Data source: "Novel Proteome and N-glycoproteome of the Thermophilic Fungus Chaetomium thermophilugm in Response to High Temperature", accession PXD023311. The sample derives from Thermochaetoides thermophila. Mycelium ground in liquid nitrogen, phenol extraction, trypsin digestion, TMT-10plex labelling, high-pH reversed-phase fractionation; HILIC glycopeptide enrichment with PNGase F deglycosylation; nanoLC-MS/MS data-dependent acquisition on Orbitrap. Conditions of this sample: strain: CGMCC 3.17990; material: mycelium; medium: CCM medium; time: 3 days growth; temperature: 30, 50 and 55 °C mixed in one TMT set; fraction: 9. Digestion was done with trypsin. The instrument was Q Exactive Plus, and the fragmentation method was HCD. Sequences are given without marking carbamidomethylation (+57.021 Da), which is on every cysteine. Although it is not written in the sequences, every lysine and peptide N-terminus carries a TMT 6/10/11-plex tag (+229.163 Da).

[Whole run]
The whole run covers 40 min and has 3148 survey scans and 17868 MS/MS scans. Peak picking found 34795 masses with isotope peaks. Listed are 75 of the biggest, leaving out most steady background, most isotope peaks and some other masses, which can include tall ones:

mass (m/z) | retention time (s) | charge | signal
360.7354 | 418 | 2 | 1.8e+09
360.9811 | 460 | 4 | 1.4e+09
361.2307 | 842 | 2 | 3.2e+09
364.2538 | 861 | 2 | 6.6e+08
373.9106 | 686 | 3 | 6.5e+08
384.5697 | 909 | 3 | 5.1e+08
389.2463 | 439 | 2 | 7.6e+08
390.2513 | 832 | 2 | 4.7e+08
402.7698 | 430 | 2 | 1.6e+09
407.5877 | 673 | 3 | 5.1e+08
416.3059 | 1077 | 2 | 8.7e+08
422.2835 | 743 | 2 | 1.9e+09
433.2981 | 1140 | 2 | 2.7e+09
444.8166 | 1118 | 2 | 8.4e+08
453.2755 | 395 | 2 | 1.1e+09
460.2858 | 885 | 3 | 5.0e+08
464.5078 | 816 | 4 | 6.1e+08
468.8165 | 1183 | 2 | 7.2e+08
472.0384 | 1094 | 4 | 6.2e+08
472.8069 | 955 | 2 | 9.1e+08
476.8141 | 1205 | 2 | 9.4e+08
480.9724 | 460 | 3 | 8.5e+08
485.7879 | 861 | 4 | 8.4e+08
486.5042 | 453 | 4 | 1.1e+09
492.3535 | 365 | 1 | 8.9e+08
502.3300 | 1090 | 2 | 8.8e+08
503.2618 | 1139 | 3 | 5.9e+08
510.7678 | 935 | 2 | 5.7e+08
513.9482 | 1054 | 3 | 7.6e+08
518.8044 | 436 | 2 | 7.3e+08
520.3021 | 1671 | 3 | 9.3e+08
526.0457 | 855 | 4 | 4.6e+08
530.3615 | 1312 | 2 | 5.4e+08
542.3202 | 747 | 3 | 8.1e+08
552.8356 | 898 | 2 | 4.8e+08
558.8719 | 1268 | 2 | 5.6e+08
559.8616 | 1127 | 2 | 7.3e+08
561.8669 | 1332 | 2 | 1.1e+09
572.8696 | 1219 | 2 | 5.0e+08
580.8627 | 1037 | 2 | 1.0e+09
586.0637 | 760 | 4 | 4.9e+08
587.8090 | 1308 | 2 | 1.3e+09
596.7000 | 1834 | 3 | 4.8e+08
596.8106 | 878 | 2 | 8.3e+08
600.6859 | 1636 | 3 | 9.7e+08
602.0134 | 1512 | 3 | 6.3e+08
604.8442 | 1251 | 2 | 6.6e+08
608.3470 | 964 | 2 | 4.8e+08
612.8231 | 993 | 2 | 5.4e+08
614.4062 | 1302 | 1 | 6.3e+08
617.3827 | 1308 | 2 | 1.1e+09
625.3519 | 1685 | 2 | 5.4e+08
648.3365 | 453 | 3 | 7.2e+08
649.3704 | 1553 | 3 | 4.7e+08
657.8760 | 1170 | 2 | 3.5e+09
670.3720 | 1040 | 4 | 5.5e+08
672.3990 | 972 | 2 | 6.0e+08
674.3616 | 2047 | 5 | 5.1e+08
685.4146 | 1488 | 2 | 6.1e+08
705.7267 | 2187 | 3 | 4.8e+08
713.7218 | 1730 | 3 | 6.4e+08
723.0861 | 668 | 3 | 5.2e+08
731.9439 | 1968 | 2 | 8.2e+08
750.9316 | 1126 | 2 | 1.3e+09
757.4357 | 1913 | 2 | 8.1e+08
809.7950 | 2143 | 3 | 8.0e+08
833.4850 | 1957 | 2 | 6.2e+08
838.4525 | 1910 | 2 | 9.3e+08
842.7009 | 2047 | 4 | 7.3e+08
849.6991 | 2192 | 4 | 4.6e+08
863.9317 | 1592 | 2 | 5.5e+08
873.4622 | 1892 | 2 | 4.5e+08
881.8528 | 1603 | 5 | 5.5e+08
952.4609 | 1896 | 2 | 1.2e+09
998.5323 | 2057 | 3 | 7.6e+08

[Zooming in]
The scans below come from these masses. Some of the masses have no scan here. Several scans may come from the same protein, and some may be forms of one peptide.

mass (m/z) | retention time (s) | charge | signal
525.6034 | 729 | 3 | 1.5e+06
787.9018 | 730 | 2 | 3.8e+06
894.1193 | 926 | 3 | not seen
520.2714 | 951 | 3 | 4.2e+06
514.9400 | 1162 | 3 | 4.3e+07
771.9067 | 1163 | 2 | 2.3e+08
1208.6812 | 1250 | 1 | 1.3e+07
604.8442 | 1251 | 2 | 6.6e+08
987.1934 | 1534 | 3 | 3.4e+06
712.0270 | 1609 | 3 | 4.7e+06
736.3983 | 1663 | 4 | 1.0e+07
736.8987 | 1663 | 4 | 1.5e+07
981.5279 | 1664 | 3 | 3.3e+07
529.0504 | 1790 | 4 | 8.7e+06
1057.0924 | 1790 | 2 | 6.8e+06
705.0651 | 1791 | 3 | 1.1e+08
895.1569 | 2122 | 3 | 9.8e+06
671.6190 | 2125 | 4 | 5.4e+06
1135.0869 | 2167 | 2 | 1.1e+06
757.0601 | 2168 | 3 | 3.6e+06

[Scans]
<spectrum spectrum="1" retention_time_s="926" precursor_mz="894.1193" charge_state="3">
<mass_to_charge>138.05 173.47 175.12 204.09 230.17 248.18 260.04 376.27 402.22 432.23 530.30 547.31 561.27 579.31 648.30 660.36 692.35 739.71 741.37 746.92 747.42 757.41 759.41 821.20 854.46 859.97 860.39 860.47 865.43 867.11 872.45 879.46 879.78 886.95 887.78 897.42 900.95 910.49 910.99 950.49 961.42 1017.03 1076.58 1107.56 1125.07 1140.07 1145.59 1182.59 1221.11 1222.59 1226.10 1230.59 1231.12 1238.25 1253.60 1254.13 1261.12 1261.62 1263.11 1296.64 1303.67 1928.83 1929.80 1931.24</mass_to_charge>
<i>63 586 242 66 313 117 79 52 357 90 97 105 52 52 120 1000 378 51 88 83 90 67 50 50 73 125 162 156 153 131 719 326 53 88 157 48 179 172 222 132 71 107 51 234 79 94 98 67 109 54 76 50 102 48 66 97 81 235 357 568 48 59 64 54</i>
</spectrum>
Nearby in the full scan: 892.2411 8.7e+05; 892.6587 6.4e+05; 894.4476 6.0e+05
Identified fragments:
  376.27 y(1) +K
  879.46 y(6)
  950.49 y(7) +A
  746.92 y(10)(2+) +GQK
  859.97 y(12)(2+) +PE
  910.49 y(13)(2+) +T
  432.23 b(2) +SD
  561.27 b(3) +E
  648.30 b(4) +S
  961.42 b(7) +PDT
  865.43 b(12)(2+)
  900.95 b(13)(2+) +A
  547.31 y(3)-NH3
  887.78 precursor-H2O(3+)
  230.17 cleaved tag
  747.42 y(10)(2+) M+1
  860.47 y(12)(2+) M+1
  910.99 y(13)(2+) M+1
Likeliest peptide: SDESPDTPEGQKAPSMGMK via the M+1 peak (almost certain)
Source protein: proline--tRNA ligase (CTHT_0036140, G0S7A3, Chaetomium thermophilum)

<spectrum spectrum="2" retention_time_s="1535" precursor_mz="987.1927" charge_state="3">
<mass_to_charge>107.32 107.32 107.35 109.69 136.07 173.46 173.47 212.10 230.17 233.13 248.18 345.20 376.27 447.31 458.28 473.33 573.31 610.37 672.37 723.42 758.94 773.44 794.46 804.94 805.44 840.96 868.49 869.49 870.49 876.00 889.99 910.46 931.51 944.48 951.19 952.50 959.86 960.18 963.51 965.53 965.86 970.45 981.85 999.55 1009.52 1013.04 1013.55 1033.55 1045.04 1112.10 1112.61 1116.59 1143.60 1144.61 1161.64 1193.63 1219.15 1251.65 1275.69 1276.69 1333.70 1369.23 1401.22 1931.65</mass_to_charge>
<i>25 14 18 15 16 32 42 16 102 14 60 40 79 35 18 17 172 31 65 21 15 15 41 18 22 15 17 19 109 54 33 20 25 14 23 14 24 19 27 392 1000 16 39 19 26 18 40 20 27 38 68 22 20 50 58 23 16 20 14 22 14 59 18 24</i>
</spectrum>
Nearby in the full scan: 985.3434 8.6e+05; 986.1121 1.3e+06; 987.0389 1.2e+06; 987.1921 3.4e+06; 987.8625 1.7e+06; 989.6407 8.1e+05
Identified fragments:
  376.27 y(1) +K
  447.31 y(2) +A
  610.37 y(3) +Y
  773.44 y(4) +Y
  870.49 y(5) +P
  1033.55 y(6) +Y
  1193.63 y(19)(2+)
  345.20 b(1) +D
  458.28 b(2) +L
  573.31 b(3) +D
  672.37 b(4) +V
  868.49 b(6) +PV
  804.94 b(13)(2+)
  889.99 b(15)(2+) +AV
  963.51 b(16)(2+) +M(+15.99)
  1045.04 b(17)(2+) +Y
  1116.59 y(7)-CH4SO
  1161.64 y(19)-CH4SO(2+)
  965.53 precursor-CH4SO(3+)
  136.07 imm(Y)
  230.17 cleaved tag
  805.44 b(13)(2+) M+1
  869.49 b(6) M+1
  965.86 precursor-CH4SO(3+) M+1
Likeliest peptide: DLDVPVAVRPTSEAVM(+15.99)YPYYAK via the M+1 peak (almost certain)
Source protein: proline--tRNA ligase (CTHT_0036140, G0S7A3, Chaetomium thermophilum)

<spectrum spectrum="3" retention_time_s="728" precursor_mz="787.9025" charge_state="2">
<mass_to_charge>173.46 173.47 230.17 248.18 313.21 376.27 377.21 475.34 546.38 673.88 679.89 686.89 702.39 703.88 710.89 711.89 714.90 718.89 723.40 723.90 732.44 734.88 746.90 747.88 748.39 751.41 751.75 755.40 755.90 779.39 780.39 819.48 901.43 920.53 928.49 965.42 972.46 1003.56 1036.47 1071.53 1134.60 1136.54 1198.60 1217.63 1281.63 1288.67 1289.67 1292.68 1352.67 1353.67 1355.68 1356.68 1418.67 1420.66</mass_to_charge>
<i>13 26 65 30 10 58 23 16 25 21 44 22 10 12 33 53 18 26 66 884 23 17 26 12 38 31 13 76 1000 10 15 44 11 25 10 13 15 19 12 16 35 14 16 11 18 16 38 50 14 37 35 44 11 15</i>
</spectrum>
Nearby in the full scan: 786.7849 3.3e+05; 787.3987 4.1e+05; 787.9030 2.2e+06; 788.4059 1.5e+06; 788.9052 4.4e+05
Identified fragments:
  376.27 y(1) +K
  475.34 y(2) +V
  546.38 y(3) +A
  732.44 y(5) +GE
  819.48 y(6) +S
  920.53 y(7) +T
  1198.60 y(9) +MM(+15.99)
  377.21 b(1) +M(+15.99)
  1003.56 y(8)-CH4SO
  1134.60 y(9)-CH4SO
  965.42 b(7)-CH4SO
  1036.47 b(8)-CH4SO
  755.90 precursor-CH4SO(2+)
  779.39 precursor-NH3(2+)
  230.17 cleaved tag
Likeliest peptide: M(+15.99)MM(+15.99)TSGEAVK (about even); M(+15.99)M(+15.99)MTSGEAVK (about even)
The doubt is over which residue is modified.
Source protein: ADP/ATP translocase (CTHT_0015330, G0S1Y8, Chaetomium thermophilum)

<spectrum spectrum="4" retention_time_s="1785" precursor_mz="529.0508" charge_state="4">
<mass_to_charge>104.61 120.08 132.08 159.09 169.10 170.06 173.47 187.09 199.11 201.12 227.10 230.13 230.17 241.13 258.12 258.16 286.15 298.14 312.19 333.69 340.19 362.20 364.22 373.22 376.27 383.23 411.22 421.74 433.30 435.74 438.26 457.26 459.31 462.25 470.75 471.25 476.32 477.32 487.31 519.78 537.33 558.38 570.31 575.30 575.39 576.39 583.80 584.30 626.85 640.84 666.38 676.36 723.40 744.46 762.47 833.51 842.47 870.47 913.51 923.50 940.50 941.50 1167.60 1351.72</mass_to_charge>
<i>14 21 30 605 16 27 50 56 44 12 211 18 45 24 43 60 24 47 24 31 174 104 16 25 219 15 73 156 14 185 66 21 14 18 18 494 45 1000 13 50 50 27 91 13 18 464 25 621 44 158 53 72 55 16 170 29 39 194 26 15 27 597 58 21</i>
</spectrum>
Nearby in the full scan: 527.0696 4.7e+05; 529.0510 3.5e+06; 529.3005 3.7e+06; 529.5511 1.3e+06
Identified fragments:
  376.27 y(1) +K
  477.32 y(2) +T
  576.39 y(3) +V
  762.47 y(4) +W
  833.51 y(5) +A
  438.26 b(2) +AH
  537.33 b(3) +V
  666.38 b(4) +E
  333.69 b(4)(2+)
  723.40 b(5) +G
  362.20 b(5)(2+)
  870.47 b(6) +F
  435.74 b(6)(2+)
  941.50 b(7) +A
  471.25 b(7)(2+)
  519.78 b(8)(2+) +P
  1167.60 b(9) +E
  584.30 b(9)(2+)
  640.84 b(10)(2+) +L
  1351.72 b(11) +A
  676.36 b(11)(2+)
  459.31 y(2)-H2O
  558.38 y(3)-H2O
  744.46 y(4)-H2O
  373.22 y(4)-NH3(2+)
  923.50 b(7)-H2O
  462.25 b(7)-H2O(2+)
  575.30 b(9)-H2O(2+)
  842.47 a(6)
  913.51 a(7)
  169.10 int AP
  199.11 int PE-CO
  201.12 int VT
  227.10 int PE
  230.13 int AW-CO
  258.12 int AW
  258.16 int WV-CO
  286.15 int WV
  298.14 int APE
  340.19 int PEL
  411.22 int APEL
  120.08 imm(F)
  159.09 imm(W)
  230.17 cleaved tag
Likeliest peptide: AHVEGFAPELAWVTK (almost certain)
Source protein: proline--tRNA ligase (CTHT_0036140, G0S7A3, Chaetomium thermophilum)

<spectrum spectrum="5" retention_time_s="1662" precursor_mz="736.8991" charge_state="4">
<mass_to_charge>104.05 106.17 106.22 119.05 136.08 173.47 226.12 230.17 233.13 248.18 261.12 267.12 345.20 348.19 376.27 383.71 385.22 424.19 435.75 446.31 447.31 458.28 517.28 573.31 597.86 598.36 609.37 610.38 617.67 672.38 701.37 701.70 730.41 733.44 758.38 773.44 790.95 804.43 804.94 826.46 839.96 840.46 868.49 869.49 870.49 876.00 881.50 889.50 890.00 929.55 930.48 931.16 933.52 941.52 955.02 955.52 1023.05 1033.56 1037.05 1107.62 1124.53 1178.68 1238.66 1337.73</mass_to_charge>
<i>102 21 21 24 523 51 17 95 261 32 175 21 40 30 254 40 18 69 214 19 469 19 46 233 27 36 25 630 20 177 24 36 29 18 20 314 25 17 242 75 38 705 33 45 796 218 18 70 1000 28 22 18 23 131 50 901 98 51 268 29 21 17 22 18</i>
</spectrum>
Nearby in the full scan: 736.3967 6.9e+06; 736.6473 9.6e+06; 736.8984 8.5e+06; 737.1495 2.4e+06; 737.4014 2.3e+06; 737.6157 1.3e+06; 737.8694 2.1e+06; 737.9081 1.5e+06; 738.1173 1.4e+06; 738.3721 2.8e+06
Identified fragments:
  376.27 y(1) +K
  447.31 y(2) +A
  610.38 y(3) +Y
  773.44 y(4) +Y
  870.49 y(5) +P
  435.75 y(5)(2+)
  1033.56 y(6) +Y
  517.28 y(6)(2+)
  345.20 b(1) +D
  458.28 b(2) +L
  573.31 b(3) +D
  672.38 b(4) +V
  868.49 b(6) +PV
  597.86 b(9)(2+) +AVR
  804.94 b(13)(2+)
  840.46 b(14)(2+) +A
  890.00 b(15)(2+) +V
  955.52 b(16)(2+) +M
  1037.05 b(17)(2+) +Y
  233.13 int YP-CO
  261.12 int YP
  424.19 int YPY
  104.05 imm(M)
  136.08 imm(Y)
  230.17 cleaved tag
  598.36 b(9)(2+) M+1
  869.49 b(6) M+1
Likeliest peptide: DLDVPVAVRPTSEAVMYPYYAK via the M+2 peak (almost certain)
Source protein: proline--tRNA ligase (CTHT_0036140, G0S7A3, Chaetomium thermophilum)

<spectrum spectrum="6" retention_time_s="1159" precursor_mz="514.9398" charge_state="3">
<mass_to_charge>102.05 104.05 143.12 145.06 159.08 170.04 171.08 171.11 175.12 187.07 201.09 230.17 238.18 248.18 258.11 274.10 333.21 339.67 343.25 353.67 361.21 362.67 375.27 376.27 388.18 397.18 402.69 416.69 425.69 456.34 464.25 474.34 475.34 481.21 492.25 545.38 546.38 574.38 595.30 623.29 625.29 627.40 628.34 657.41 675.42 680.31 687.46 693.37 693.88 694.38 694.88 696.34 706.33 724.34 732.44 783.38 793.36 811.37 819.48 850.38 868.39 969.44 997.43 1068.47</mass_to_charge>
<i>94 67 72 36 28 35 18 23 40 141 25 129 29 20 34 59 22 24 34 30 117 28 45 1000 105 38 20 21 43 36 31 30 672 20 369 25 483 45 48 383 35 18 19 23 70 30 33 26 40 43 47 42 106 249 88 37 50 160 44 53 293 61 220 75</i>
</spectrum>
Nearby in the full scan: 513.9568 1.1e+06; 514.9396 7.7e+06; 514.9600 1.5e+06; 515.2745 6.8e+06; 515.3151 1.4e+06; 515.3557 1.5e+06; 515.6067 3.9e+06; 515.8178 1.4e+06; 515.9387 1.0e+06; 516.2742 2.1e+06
Identified fragments:
  376.27 y(1) +K
  475.34 y(2) +V
  238.18 y(2)(2+)
  546.38 y(3) +A
  675.42 y(4) +E
  732.44 y(5) +G
  819.48 y(6) +S
  361.21 b(1) +M
  492.25 b(2) +M
  623.29 b(3) +M
  724.34 b(4) +T
  811.37 b(5) +S
  868.39 b(6) +G
  997.43 b(7) +E
  1068.47 b(8) +A
  657.41 y(4)-H2O
  706.33 b(4)-H2O
  793.36 b(5)-H2O
  850.38 b(6)-H2O
  333.21 a(1)
  464.25 a(2)
  595.30 a(3)
  696.34 a(4)
  783.38 a(5)
  969.44 a(7)
  143.12 int AV-CO
  145.06 int SG
  159.08 int GE-CO
  171.11 int AV
  187.07 int GE
  201.09 int EA
  258.11 int GEA
  274.10 int SGE
  102.05 imm(E)
  104.05 imm(M)
  230.17 cleaved tag
Likeliest peptide: MMMTSGEAVK (almost certain)
Source protein: ADP/ATP translocase (CTHT_0015330, G0S1Y8, Chaetomium thermophilum)

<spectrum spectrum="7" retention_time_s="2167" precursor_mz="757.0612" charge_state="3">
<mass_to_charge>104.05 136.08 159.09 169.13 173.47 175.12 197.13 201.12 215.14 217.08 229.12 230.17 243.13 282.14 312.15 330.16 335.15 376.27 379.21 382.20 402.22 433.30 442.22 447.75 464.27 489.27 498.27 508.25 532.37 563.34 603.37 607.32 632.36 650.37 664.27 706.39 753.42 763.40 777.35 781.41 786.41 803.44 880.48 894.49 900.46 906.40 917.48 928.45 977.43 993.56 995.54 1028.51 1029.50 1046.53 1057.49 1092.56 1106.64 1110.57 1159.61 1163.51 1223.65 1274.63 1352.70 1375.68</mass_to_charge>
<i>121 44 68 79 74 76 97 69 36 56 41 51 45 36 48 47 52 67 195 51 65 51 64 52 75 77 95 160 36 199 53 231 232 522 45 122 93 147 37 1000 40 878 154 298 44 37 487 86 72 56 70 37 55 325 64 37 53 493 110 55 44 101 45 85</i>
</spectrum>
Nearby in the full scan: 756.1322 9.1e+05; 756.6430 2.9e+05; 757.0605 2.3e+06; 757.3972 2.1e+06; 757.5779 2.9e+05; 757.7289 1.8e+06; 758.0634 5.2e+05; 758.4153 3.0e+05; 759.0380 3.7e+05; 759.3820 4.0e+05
Identified fragments:
  175.12 y(1) +R
  379.21 y(3) +GF
  508.25 y(4) +E
  607.32 y(5) +V
  706.39 y(6) +V
  803.44 y(7) +P
  402.22 y(7)(2+)
  917.48 y(8) +N
  1046.53 y(9) +E
  1159.61 y(10) +L
  1274.63 y(11) +D
  1375.68 y(12) +T
  464.27 b(2) +SF
  563.34 b(3) +V
  650.37 b(4) +S
  781.41 b(5) +M
  894.49 b(6) +I
  995.54 b(7) +T
  1110.57 b(8) +D
  1223.65 b(9) +L
  1352.70 b(10) +E
  786.41 y(7)-NH3
  900.46 y(8)-NH3
  1028.51 y(9)-H2O
  1029.50 y(9)-NH3
  632.36 b(4)-H2O
  763.40 b(5)-H2O
  1092.56 b(8)-H2O
  753.42 a(5)
  169.13 int PV-CO
  197.13 int PV
  201.12 int DL-CO
  215.14 int IT
  217.08 int TD
  229.12 int DL
  243.13 int LE
  312.15 int ITD-H2O
  330.16 int ITD
  104.05 imm(M)
  230.17 cleaved tag
Likeliest peptide: SFVSMITDLENPVVEGFR (almost certain)
Source protein: Aspartyl-tRNA synthetase-like protein (CTHT_0060810, G0SF50, Chaetomium thermophilum)

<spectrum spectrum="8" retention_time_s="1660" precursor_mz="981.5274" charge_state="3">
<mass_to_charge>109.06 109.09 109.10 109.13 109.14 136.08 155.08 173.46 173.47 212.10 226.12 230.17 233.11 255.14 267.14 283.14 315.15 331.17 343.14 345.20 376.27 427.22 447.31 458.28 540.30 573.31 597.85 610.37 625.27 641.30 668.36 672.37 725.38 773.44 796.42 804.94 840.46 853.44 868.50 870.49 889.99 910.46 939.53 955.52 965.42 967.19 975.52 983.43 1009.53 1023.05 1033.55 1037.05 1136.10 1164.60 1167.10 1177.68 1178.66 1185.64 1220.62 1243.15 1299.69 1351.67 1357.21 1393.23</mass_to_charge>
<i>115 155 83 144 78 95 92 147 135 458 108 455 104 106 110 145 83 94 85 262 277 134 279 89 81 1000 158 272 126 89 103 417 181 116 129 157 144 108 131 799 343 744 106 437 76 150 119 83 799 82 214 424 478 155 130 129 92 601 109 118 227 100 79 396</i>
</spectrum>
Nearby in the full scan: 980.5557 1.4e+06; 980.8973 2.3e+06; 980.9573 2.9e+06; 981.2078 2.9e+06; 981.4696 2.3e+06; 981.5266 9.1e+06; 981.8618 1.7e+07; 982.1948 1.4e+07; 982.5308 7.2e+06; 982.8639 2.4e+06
Identified fragments:
  376.27 y(1) +K
  447.31 y(2) +A
  610.37 y(3) +Y
  773.44 y(4) +Y
  870.49 y(5) +P
  1033.55 y(6) +Y
  1164.60 y(7) +M
  1136.10 y(18)(2+)
  1185.64 y(19)(2+) +V
  1243.15 y(20)(2+) +D
  1299.69 y(21)(2+) +L
  345.20 b(1) +D
  458.28 b(2) +L
  573.31 b(3) +D
  672.37 b(4) +V
  868.50 b(6) +PV
  939.53 b(7) +A
  597.85 b(9)(2+) +VR
  804.94 b(13)(2+)
  840.46 b(14)(2+) +A
  889.99 b(15)(2+) +V
  955.52 b(16)(2+) +M
  1037.05 b(17)(2+) +Y
  1167.10 b(19)(2+) +PY
  1177.68 b(9)-NH3
  796.42 b(13)-NH3(2+)
  975.52 precursor-H2O(3+)
  136.08 imm(Y)
  230.17 cleaved tag
Likeliest peptide: DLDVPVAVRPTSEAVMYPYYAK (almost certain)
Source protein: proline--tRNA ligase (CTHT_0036140, G0S7A3, Chaetomium thermophilum)

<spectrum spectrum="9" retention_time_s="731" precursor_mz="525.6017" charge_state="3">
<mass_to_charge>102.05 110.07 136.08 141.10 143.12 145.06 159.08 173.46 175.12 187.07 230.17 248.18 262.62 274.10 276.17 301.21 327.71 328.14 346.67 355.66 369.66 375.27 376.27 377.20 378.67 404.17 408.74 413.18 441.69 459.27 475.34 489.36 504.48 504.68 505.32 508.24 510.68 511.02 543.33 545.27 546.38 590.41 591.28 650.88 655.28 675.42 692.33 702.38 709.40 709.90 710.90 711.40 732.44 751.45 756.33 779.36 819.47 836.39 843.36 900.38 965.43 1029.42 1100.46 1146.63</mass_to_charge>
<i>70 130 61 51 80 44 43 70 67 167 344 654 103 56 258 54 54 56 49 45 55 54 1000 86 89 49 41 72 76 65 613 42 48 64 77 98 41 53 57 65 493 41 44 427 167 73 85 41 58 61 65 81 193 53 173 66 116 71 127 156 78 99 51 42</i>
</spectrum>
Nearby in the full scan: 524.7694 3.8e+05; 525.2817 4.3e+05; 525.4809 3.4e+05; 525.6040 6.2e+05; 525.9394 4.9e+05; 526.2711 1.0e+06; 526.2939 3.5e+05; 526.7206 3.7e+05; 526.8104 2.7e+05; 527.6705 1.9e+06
Relative to scan 6, this peptide measures about 31.99 Da heavier. Shared peaks include scan 6's y(1), y(2), y(3), y(4), y(5) and y(6). Moved by the same mass: that scan's b(3) to 655.28, b(4) to 756.33, b(5) to 843.36, b(6) to 900.38, b(7) to 1029.42.
Identified fragments:
  376.27 y(1) +K
  475.34 y(2) +V
  546.38 y(3) +A
  675.42 y(4) +E
  732.44 y(5) +G
  819.47 y(6) +S
  377.20 b(1) +M(+15.99)
  508.24 b(2) +M
  655.28 b(3) +M(+15.99)
  756.33 b(4) +T
  843.36 b(5) +S
  900.38 b(6) +G
  1029.42 b(7) +E
  1100.46 b(8) +A
  591.28 b(3)-CH4SO
  692.33 b(4)-CH4SO
  779.36 b(5)-CH4SO
  836.39 b(6)-CH4SO
  965.43 b(7)-CH4SO
  145.06 int SG
  159.08 int GE-CO
  187.07 int GE
  274.10 int SGE
  102.05 imm(E)
  230.17 cleaved tag
Likeliest peptide: M(+15.99)MM(+15.99)TSGEAVK (more likely than not); M(+15.99)M(+15.99)MTSGEAVK (less likely)
The doubt is over which residue is modified.
Source protein: ADP/ATP translocase (CTHT_0015330, G0S1Y8, Chaetomium thermophilum)

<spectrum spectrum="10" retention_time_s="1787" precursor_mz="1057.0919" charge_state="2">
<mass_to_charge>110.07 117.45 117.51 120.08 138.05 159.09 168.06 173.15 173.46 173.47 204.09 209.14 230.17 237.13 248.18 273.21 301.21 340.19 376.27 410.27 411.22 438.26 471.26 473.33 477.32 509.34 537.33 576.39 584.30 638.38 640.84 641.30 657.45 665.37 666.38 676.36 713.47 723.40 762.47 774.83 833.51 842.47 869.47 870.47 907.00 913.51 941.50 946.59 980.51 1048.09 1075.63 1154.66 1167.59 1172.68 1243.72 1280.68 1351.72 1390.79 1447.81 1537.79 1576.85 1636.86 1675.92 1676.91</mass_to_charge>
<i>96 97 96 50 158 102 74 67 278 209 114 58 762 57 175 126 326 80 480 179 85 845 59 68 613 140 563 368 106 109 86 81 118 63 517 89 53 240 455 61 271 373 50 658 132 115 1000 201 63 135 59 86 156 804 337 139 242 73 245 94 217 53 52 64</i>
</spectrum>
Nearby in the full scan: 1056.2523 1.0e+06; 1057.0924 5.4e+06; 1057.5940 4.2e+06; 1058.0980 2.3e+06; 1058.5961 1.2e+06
Same neutral mass as scan 4, in a different charge state and at about the same time. Recurring here: that scan's b(10)(2+), b(11), b(11)(2+), y(1), y(2), y(3), y(4) and y(5).
Identified fragments:
  376.27 y(1) +K
  477.32 y(2) +T
  576.39 y(3) +V
  762.47 y(4) +W
  833.51 y(5) +A
  946.59 y(6) +L
  1075.63 y(7) +E
  1172.68 y(8) +P
  1243.72 y(9) +A
  1390.79 y(10) +F
  1447.81 y(11) +G
  1576.85 y(12) +E
  1675.92 y(13) +V
  907.00 y(14)(2+) +H
  301.21 b(1) +A
  438.26 b(2) +H
  537.33 b(3) +V
  666.38 b(4) +E
  723.40 b(5) +G
  870.47 b(6) +F
  941.50 b(7) +A
  471.26 b(7)(2+)
  1167.59 b(9) +PE
  584.30 b(9)(2+)
  1280.68 b(10) +L
  640.84 b(10)(2+)
  1351.72 b(11) +A
  676.36 b(11)(2+)
  1537.79 b(12) +W
  1636.86 b(13) +V
  869.47 b(14)(2+) +T
  1154.66 y(8)-H2O
  273.21 a(1)
  410.27 a(2)
  509.34 a(3)
  638.38 a(4)
  842.47 a(6)
  913.51 a(7)
  1048.09 precursor-H2O(2+)
  209.14 int HV-CO
  237.13 int HV
  340.19 int PEL
  411.22 int APEL
  110.07 imm(H)
  120.08 imm(F)
  159.09 imm(W)
  230.17 cleaved tag
  1676.91 y(13) M+1
Likeliest peptide: AHVEGFAPELAWVTK (almost certain)
Source protein: proline--tRNA ligase (CTHT_0036140, G0S7A3, Chaetomium thermophilum)

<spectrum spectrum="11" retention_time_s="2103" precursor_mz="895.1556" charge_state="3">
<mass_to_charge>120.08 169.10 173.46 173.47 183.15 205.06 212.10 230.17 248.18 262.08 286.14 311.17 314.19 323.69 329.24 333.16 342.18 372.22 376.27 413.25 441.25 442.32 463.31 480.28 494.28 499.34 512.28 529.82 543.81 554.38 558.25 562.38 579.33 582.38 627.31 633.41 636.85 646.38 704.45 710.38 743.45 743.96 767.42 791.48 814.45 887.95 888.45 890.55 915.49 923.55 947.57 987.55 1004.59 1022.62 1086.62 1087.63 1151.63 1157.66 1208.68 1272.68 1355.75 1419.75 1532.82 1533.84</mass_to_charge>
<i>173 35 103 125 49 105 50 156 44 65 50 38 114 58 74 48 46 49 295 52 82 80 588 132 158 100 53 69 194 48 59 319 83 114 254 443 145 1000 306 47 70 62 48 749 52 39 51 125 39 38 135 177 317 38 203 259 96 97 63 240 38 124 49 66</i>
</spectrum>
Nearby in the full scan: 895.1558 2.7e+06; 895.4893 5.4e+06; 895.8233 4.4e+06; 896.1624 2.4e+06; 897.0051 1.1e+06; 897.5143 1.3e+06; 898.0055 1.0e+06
Identified fragments:
  376.27 y(1) +K
  463.31 y(2) +S
  562.38 y(3) +V
  633.41 y(4) +A
  704.45 y(5) +A
  791.48 y(6) +S
  890.55 y(7) +V
  947.57 y(8) +G
  1004.59 y(9) +G
  1151.63 y(10) +M(+15.99)
  329.24 b(1) +V
  442.32 b(2) +L
  499.34 b(3) +G
  646.38 b(4) +M(+15.99)
  987.55 b(7) +PPF
  1086.62 b(8) +V
  1157.66 b(9) +A
  1272.68 b(10) +D
  1419.75 b(11) +F
  1532.82 b(12) +L
  1087.63 y(10)-CH4SO
  1533.84 y(14)-CH4SO
  582.38 b(4)-CH4SO
  923.55 b(7)-CH4SO
  1022.62 b(8)-CH4SO
  1208.68 b(10)-CH4SO
  1355.75 b(11)-CH4SO
  205.06 int GM(+15.99)
  262.08 int M(+15.99)GG
  286.14 int VAD
  342.18 int PPF
  441.25 int PPFV
  512.28 int PPFVA
  627.31 int PPFVAD
  120.08 imm(F)
  230.17 cleaved tag
Likeliest peptide: VLGM(+15.99)PPFVADFLM(+15.99)GGVSAAVSK (almost certain)
Source protein: ADP/ATP translocase (CTHT_0015330, G0S1Y8, Chaetomium thermophilum)

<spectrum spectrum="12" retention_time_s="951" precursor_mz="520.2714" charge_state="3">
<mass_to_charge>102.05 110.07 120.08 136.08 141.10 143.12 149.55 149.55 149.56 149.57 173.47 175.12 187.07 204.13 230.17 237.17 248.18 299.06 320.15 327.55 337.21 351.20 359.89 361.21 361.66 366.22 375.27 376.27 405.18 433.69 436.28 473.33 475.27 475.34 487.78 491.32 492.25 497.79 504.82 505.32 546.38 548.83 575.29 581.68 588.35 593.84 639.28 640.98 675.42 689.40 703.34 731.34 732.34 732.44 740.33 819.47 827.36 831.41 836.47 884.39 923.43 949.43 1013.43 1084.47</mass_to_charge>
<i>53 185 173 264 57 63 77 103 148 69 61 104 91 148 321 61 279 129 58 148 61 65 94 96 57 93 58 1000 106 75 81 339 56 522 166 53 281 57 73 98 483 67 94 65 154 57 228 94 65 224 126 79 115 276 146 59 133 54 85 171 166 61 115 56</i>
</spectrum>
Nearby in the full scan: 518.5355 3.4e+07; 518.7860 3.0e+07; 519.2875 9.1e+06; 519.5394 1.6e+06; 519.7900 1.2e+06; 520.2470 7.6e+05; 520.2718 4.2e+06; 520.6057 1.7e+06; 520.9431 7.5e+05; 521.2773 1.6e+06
Relative to scan 6, the neutral mass is about 15.99 Da heavier. The peaks in common include that scan's b(1), b(2), y(1), y(2), y(3), y(4), y(5) and y(6). Shifted by that mass: that scan's b(3) to 639.28, b(4) to 740.33, b(5) to 827.36, b(6) to 884.39, b(7) to 1013.43.
Identified fragments:
  376.27 y(1) +K
  475.34 y(2) +V
  546.38 y(3) +A
  675.42 y(4) +E
  732.44 y(5) +G
  819.47 y(6) +S
  361.21 b(1) +M
  492.25 b(2) +M
  639.28 b(3) +M(+15.99)
  740.33 b(4) +T
  827.36 b(5) +S
  884.39 b(6) +G
  1013.43 b(7) +E
  1084.47 b(8) +A
  575.29 b(3)-CH4SO
  949.43 b(7)-CH4SO
  102.05 imm(E)
  230.17 cleaved tag
Likeliest peptide: MMM(+15.99)TSGEAVK (almost certain)
Source protein: ADP/ATP translocase (CTHT_0015330, G0S1Y8, Chaetomium thermophilum)

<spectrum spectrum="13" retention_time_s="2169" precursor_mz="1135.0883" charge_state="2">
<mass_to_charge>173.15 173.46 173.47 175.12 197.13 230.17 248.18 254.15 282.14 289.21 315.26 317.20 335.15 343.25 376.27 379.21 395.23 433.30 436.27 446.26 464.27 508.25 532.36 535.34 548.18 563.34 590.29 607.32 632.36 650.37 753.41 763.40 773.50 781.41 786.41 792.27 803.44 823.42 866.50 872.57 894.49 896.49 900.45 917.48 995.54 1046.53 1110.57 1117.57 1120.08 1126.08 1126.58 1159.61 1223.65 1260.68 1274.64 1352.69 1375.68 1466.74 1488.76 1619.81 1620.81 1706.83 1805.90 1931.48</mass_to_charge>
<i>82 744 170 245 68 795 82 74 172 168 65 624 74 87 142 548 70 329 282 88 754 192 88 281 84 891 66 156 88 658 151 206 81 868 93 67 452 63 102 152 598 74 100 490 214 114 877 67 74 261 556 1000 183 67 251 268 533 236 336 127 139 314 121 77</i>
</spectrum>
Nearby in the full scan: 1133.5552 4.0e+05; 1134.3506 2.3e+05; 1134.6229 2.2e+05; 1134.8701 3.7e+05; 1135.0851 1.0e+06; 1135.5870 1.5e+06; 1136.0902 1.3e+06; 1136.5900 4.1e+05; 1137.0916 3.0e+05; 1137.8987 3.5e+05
The same neutral mass as scan 7, in a different charge state and at about the same time. Shared peaks include that scan's y(4), y(5), y(7), y(8), y(9), y(10), y(11) and y(12).
Identified fragments:
  175.12 y(1) +R
  379.21 y(3) +GF
  508.25 y(4) +E
  607.32 y(5) +V
  803.44 y(7) +PV
  917.48 y(8) +N
  1046.53 y(9) +E
  1159.61 y(10) +L
  1274.64 y(11) +D
  1375.68 y(12) +T
  1488.76 y(13) +I
  1619.81 y(14) +M
  1706.83 y(15) +S
  1805.90 y(16) +V
  317.20 b(1) +S
  464.27 b(2) +F
  563.34 b(3) +V
  650.37 b(4) +S
  781.41 b(5) +M
  894.49 b(6) +I
  995.54 b(7) +T
  1110.57 b(8) +D
  1223.65 b(9) +L
  1352.69 b(10) +E
  1466.74 b(11) +N
  590.29 y(5)-NH3
  786.41 y(7)-NH3
  900.45 y(8)-NH3
  446.26 b(2)-H2O
  632.36 b(4)-H2O
  763.40 b(5)-H2O
  289.21 a(1)
  436.27 a(2)
  535.34 a(3)
  753.41 a(5)
  866.50 a(6)
  1126.08 precursor-H2O(2+)
  1126.58 precursor-NH3(2+)
  197.13 int PV
  230.17 cleaved tag
  1620.81 y(14) M+1
Likeliest peptide: SFVSMITDLENPVVEGFR (almost certain)
Source protein: Aspartyl-tRNA synthetase-like protein (CTHT_0060810, G0SF50, Chaetomium thermophilum)

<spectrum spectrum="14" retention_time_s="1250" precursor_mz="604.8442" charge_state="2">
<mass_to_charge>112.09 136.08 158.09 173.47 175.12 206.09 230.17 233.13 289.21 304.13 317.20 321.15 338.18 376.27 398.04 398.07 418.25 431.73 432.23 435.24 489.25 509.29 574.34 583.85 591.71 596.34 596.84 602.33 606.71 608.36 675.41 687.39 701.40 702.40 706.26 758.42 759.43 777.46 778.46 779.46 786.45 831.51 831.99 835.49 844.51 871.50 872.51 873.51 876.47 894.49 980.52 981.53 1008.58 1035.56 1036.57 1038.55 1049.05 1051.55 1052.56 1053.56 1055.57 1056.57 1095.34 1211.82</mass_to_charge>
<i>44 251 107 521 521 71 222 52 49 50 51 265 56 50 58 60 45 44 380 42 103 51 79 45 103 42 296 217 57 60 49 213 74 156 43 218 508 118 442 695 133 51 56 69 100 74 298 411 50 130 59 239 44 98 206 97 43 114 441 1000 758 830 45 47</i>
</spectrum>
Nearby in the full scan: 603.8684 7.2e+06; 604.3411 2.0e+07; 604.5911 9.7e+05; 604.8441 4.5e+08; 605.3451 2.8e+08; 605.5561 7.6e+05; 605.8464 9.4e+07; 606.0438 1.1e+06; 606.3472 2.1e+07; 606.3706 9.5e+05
Identified fragments:
  175.12 y(1) +R
  338.18 y(2) +Y
  777.46 y(7)
  317.20 b(1) +S
  432.23 b(2) +D
  489.25 b(3) +G
  602.33 b(4) +I
  701.40 b(5) +V
  758.42 b(6) +G
  871.50 b(7) +L
  158.09 y(1)-NH3
  321.15 y(2)-NH3
  289.21 a(1)
  574.34 a(4)
  112.09 imm(R-NH3)
  136.08 imm(Y)
  230.17 cleaved tag
Likeliest peptide: SDGIVGLYR (almost certain)
Source protein: ADP/ATP translocase (CTHT_0015330, G0S1Y8, Chaetomium thermophilum)

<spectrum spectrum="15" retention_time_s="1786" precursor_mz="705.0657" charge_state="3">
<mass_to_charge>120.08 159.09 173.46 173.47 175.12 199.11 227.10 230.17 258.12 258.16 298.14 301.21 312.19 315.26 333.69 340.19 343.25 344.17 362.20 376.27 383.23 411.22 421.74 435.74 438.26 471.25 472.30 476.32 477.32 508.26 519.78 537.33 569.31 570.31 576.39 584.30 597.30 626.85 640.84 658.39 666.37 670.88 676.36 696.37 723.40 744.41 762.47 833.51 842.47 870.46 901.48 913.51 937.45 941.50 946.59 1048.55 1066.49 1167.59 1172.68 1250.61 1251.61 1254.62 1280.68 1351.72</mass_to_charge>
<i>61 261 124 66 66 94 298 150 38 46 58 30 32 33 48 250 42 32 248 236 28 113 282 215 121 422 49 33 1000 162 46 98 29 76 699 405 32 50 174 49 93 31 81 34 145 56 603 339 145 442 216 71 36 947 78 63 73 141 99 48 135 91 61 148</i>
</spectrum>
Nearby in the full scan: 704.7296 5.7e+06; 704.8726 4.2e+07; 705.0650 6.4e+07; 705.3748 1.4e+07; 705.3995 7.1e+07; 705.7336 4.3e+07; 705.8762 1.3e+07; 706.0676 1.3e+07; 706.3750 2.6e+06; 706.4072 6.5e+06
Same neutral mass as scan 4, at another charge and at about the same time. The peaks in common include scan 4's b(10)(2+), b(11), b(11)(2+), y(1), y(2), y(3), y(4) and y(5).
Identified fragments:
  376.27 y(1) +K
  477.32 y(2) +T
  576.39 y(3) +V
  762.47 y(4) +W
  833.51 y(5) +A
  946.59 y(6) +L
  1172.68 y(8) +PE
  301.21 b(1) +A
  438.26 b(2) +H
  537.33 b(3) +V
  666.37 b(4) +E
  333.69 b(4)(2+)
  723.40 b(5) +G
  362.20 b(5)(2+)
  870.46 b(6) +F
  435.74 b(6)(2+)
  941.50 b(7) +A
  471.25 b(7)(2+)
  519.78 b(8)(2+) +P
  1167.59 b(9) +E
  584.30 b(9)(2+)
  1280.68 b(10) +L
  640.84 b(10)(2+)
  1351.72 b(11) +A
  676.36 b(11)(2+)
  842.47 a(6)
  913.51 a(7)
  199.11 int PE-CO
  227.10 int PE
  258.12 int AW
  298.14 int APE
  340.19 int PEL
  411.22 int APEL
  597.30 int PELAW
  696.37 int PELAWV
  120.08 imm(F)
  159.09 imm(W)
  230.17 cleaved tag
Likeliest peptide: AHVEGFAPELAWVTK (almost certain)
Source protein: proline--tRNA ligase (CTHT_0036140, G0S7A3, Chaetomium thermophilum)

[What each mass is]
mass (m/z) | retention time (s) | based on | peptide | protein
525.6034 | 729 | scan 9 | M(+15.99)MM(+15.99)TSGEAVK (site uncertain) | ADP/ATP translocase (G0S1Y8)
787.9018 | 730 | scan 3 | M(+15.99)MM(+15.99)TSGEAVK (site uncertain) | ADP/ATP translocase (G0S1Y8)
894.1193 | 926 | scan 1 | SDESPDTPEGQKAPSMGMK via the M+1 peak | proline--tRNA ligase (G0S7A3)
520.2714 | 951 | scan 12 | MMM(+15.99)TSGEAVK | ADP/ATP translocase (G0S1Y8)
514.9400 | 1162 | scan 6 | MMMTSGEAVK | ADP/ATP translocase (G0S1Y8)
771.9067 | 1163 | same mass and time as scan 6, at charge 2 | MMMTSGEAVK | ADP/ATP translocase (G0S1Y8)
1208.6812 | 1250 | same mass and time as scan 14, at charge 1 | SDGIVGLYR | ADP/ATP translocase (G0S1Y8)
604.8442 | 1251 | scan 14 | SDGIVGLYR | ADP/ATP translocase (G0S1Y8)
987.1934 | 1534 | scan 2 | DLDVPVAVRPTSEAVM(+15.99)YPYYAK via the M+1 peak | proline--tRNA ligase (G0S7A3)
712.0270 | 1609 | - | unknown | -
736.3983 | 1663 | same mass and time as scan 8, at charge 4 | DLDVPVAVRPTSEAVMYPYYAK | proline--tRNA ligase (G0S7A3)
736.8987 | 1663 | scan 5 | DLDVPVAVRPTSEAVMYPYYAK via the M+2 peak | proline--tRNA ligase (G0S7A3)
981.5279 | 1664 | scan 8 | DLDVPVAVRPTSEAVMYPYYAK | proline--tRNA ligase (G0S7A3)
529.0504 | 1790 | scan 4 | AHVEGFAPELAWVTK | proline--tRNA ligase (G0S7A3)
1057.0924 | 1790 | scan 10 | AHVEGFAPELAWVTK | proline--tRNA ligase (G0S7A3)
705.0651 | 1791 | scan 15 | AHVEGFAPELAWVTK | proline--tRNA ligase (G0S7A3)
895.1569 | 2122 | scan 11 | VLGM(+15.99)PPFVADFLM(+15.99)GGVSAAVSK | ADP/ATP translocase (G0S1Y8)
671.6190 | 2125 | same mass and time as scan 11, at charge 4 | VLGM(+15.99)PPFVADFLM(+15.99)GGVSAAVSK | ADP/ATP translocase (G0S1Y8)
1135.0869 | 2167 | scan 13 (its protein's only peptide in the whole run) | SFVSMITDLENPVVEGFR | Aspartyl-tRNA synthetase-like protein (G0SF50) (rests on one peptide)
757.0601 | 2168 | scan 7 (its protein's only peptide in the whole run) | SFVSMITDLENPVVEGFR | Aspartyl-tRNA synthetase-like protein (G0SF50) (rests on one peptide)

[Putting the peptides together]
- Scans 1, 2, 4, 5, 8, 10 and 15: 3 peptides of proline--tRNA ligase (CTHT_0036140, G0S7A3, Chaetomium thermophilum). These scans cover residues 117-131, 136-157 and 490-508 of its 546 residues.
- Scans 3, 6, 9, 11, 12 and 14: 3 peptides of ADP/ATP translocase (CTHT_0015330, G0S1Y8, Chaetomium thermophilum). These scans cover residues 9-30, 176-184 and 248-257 of its 315 residues.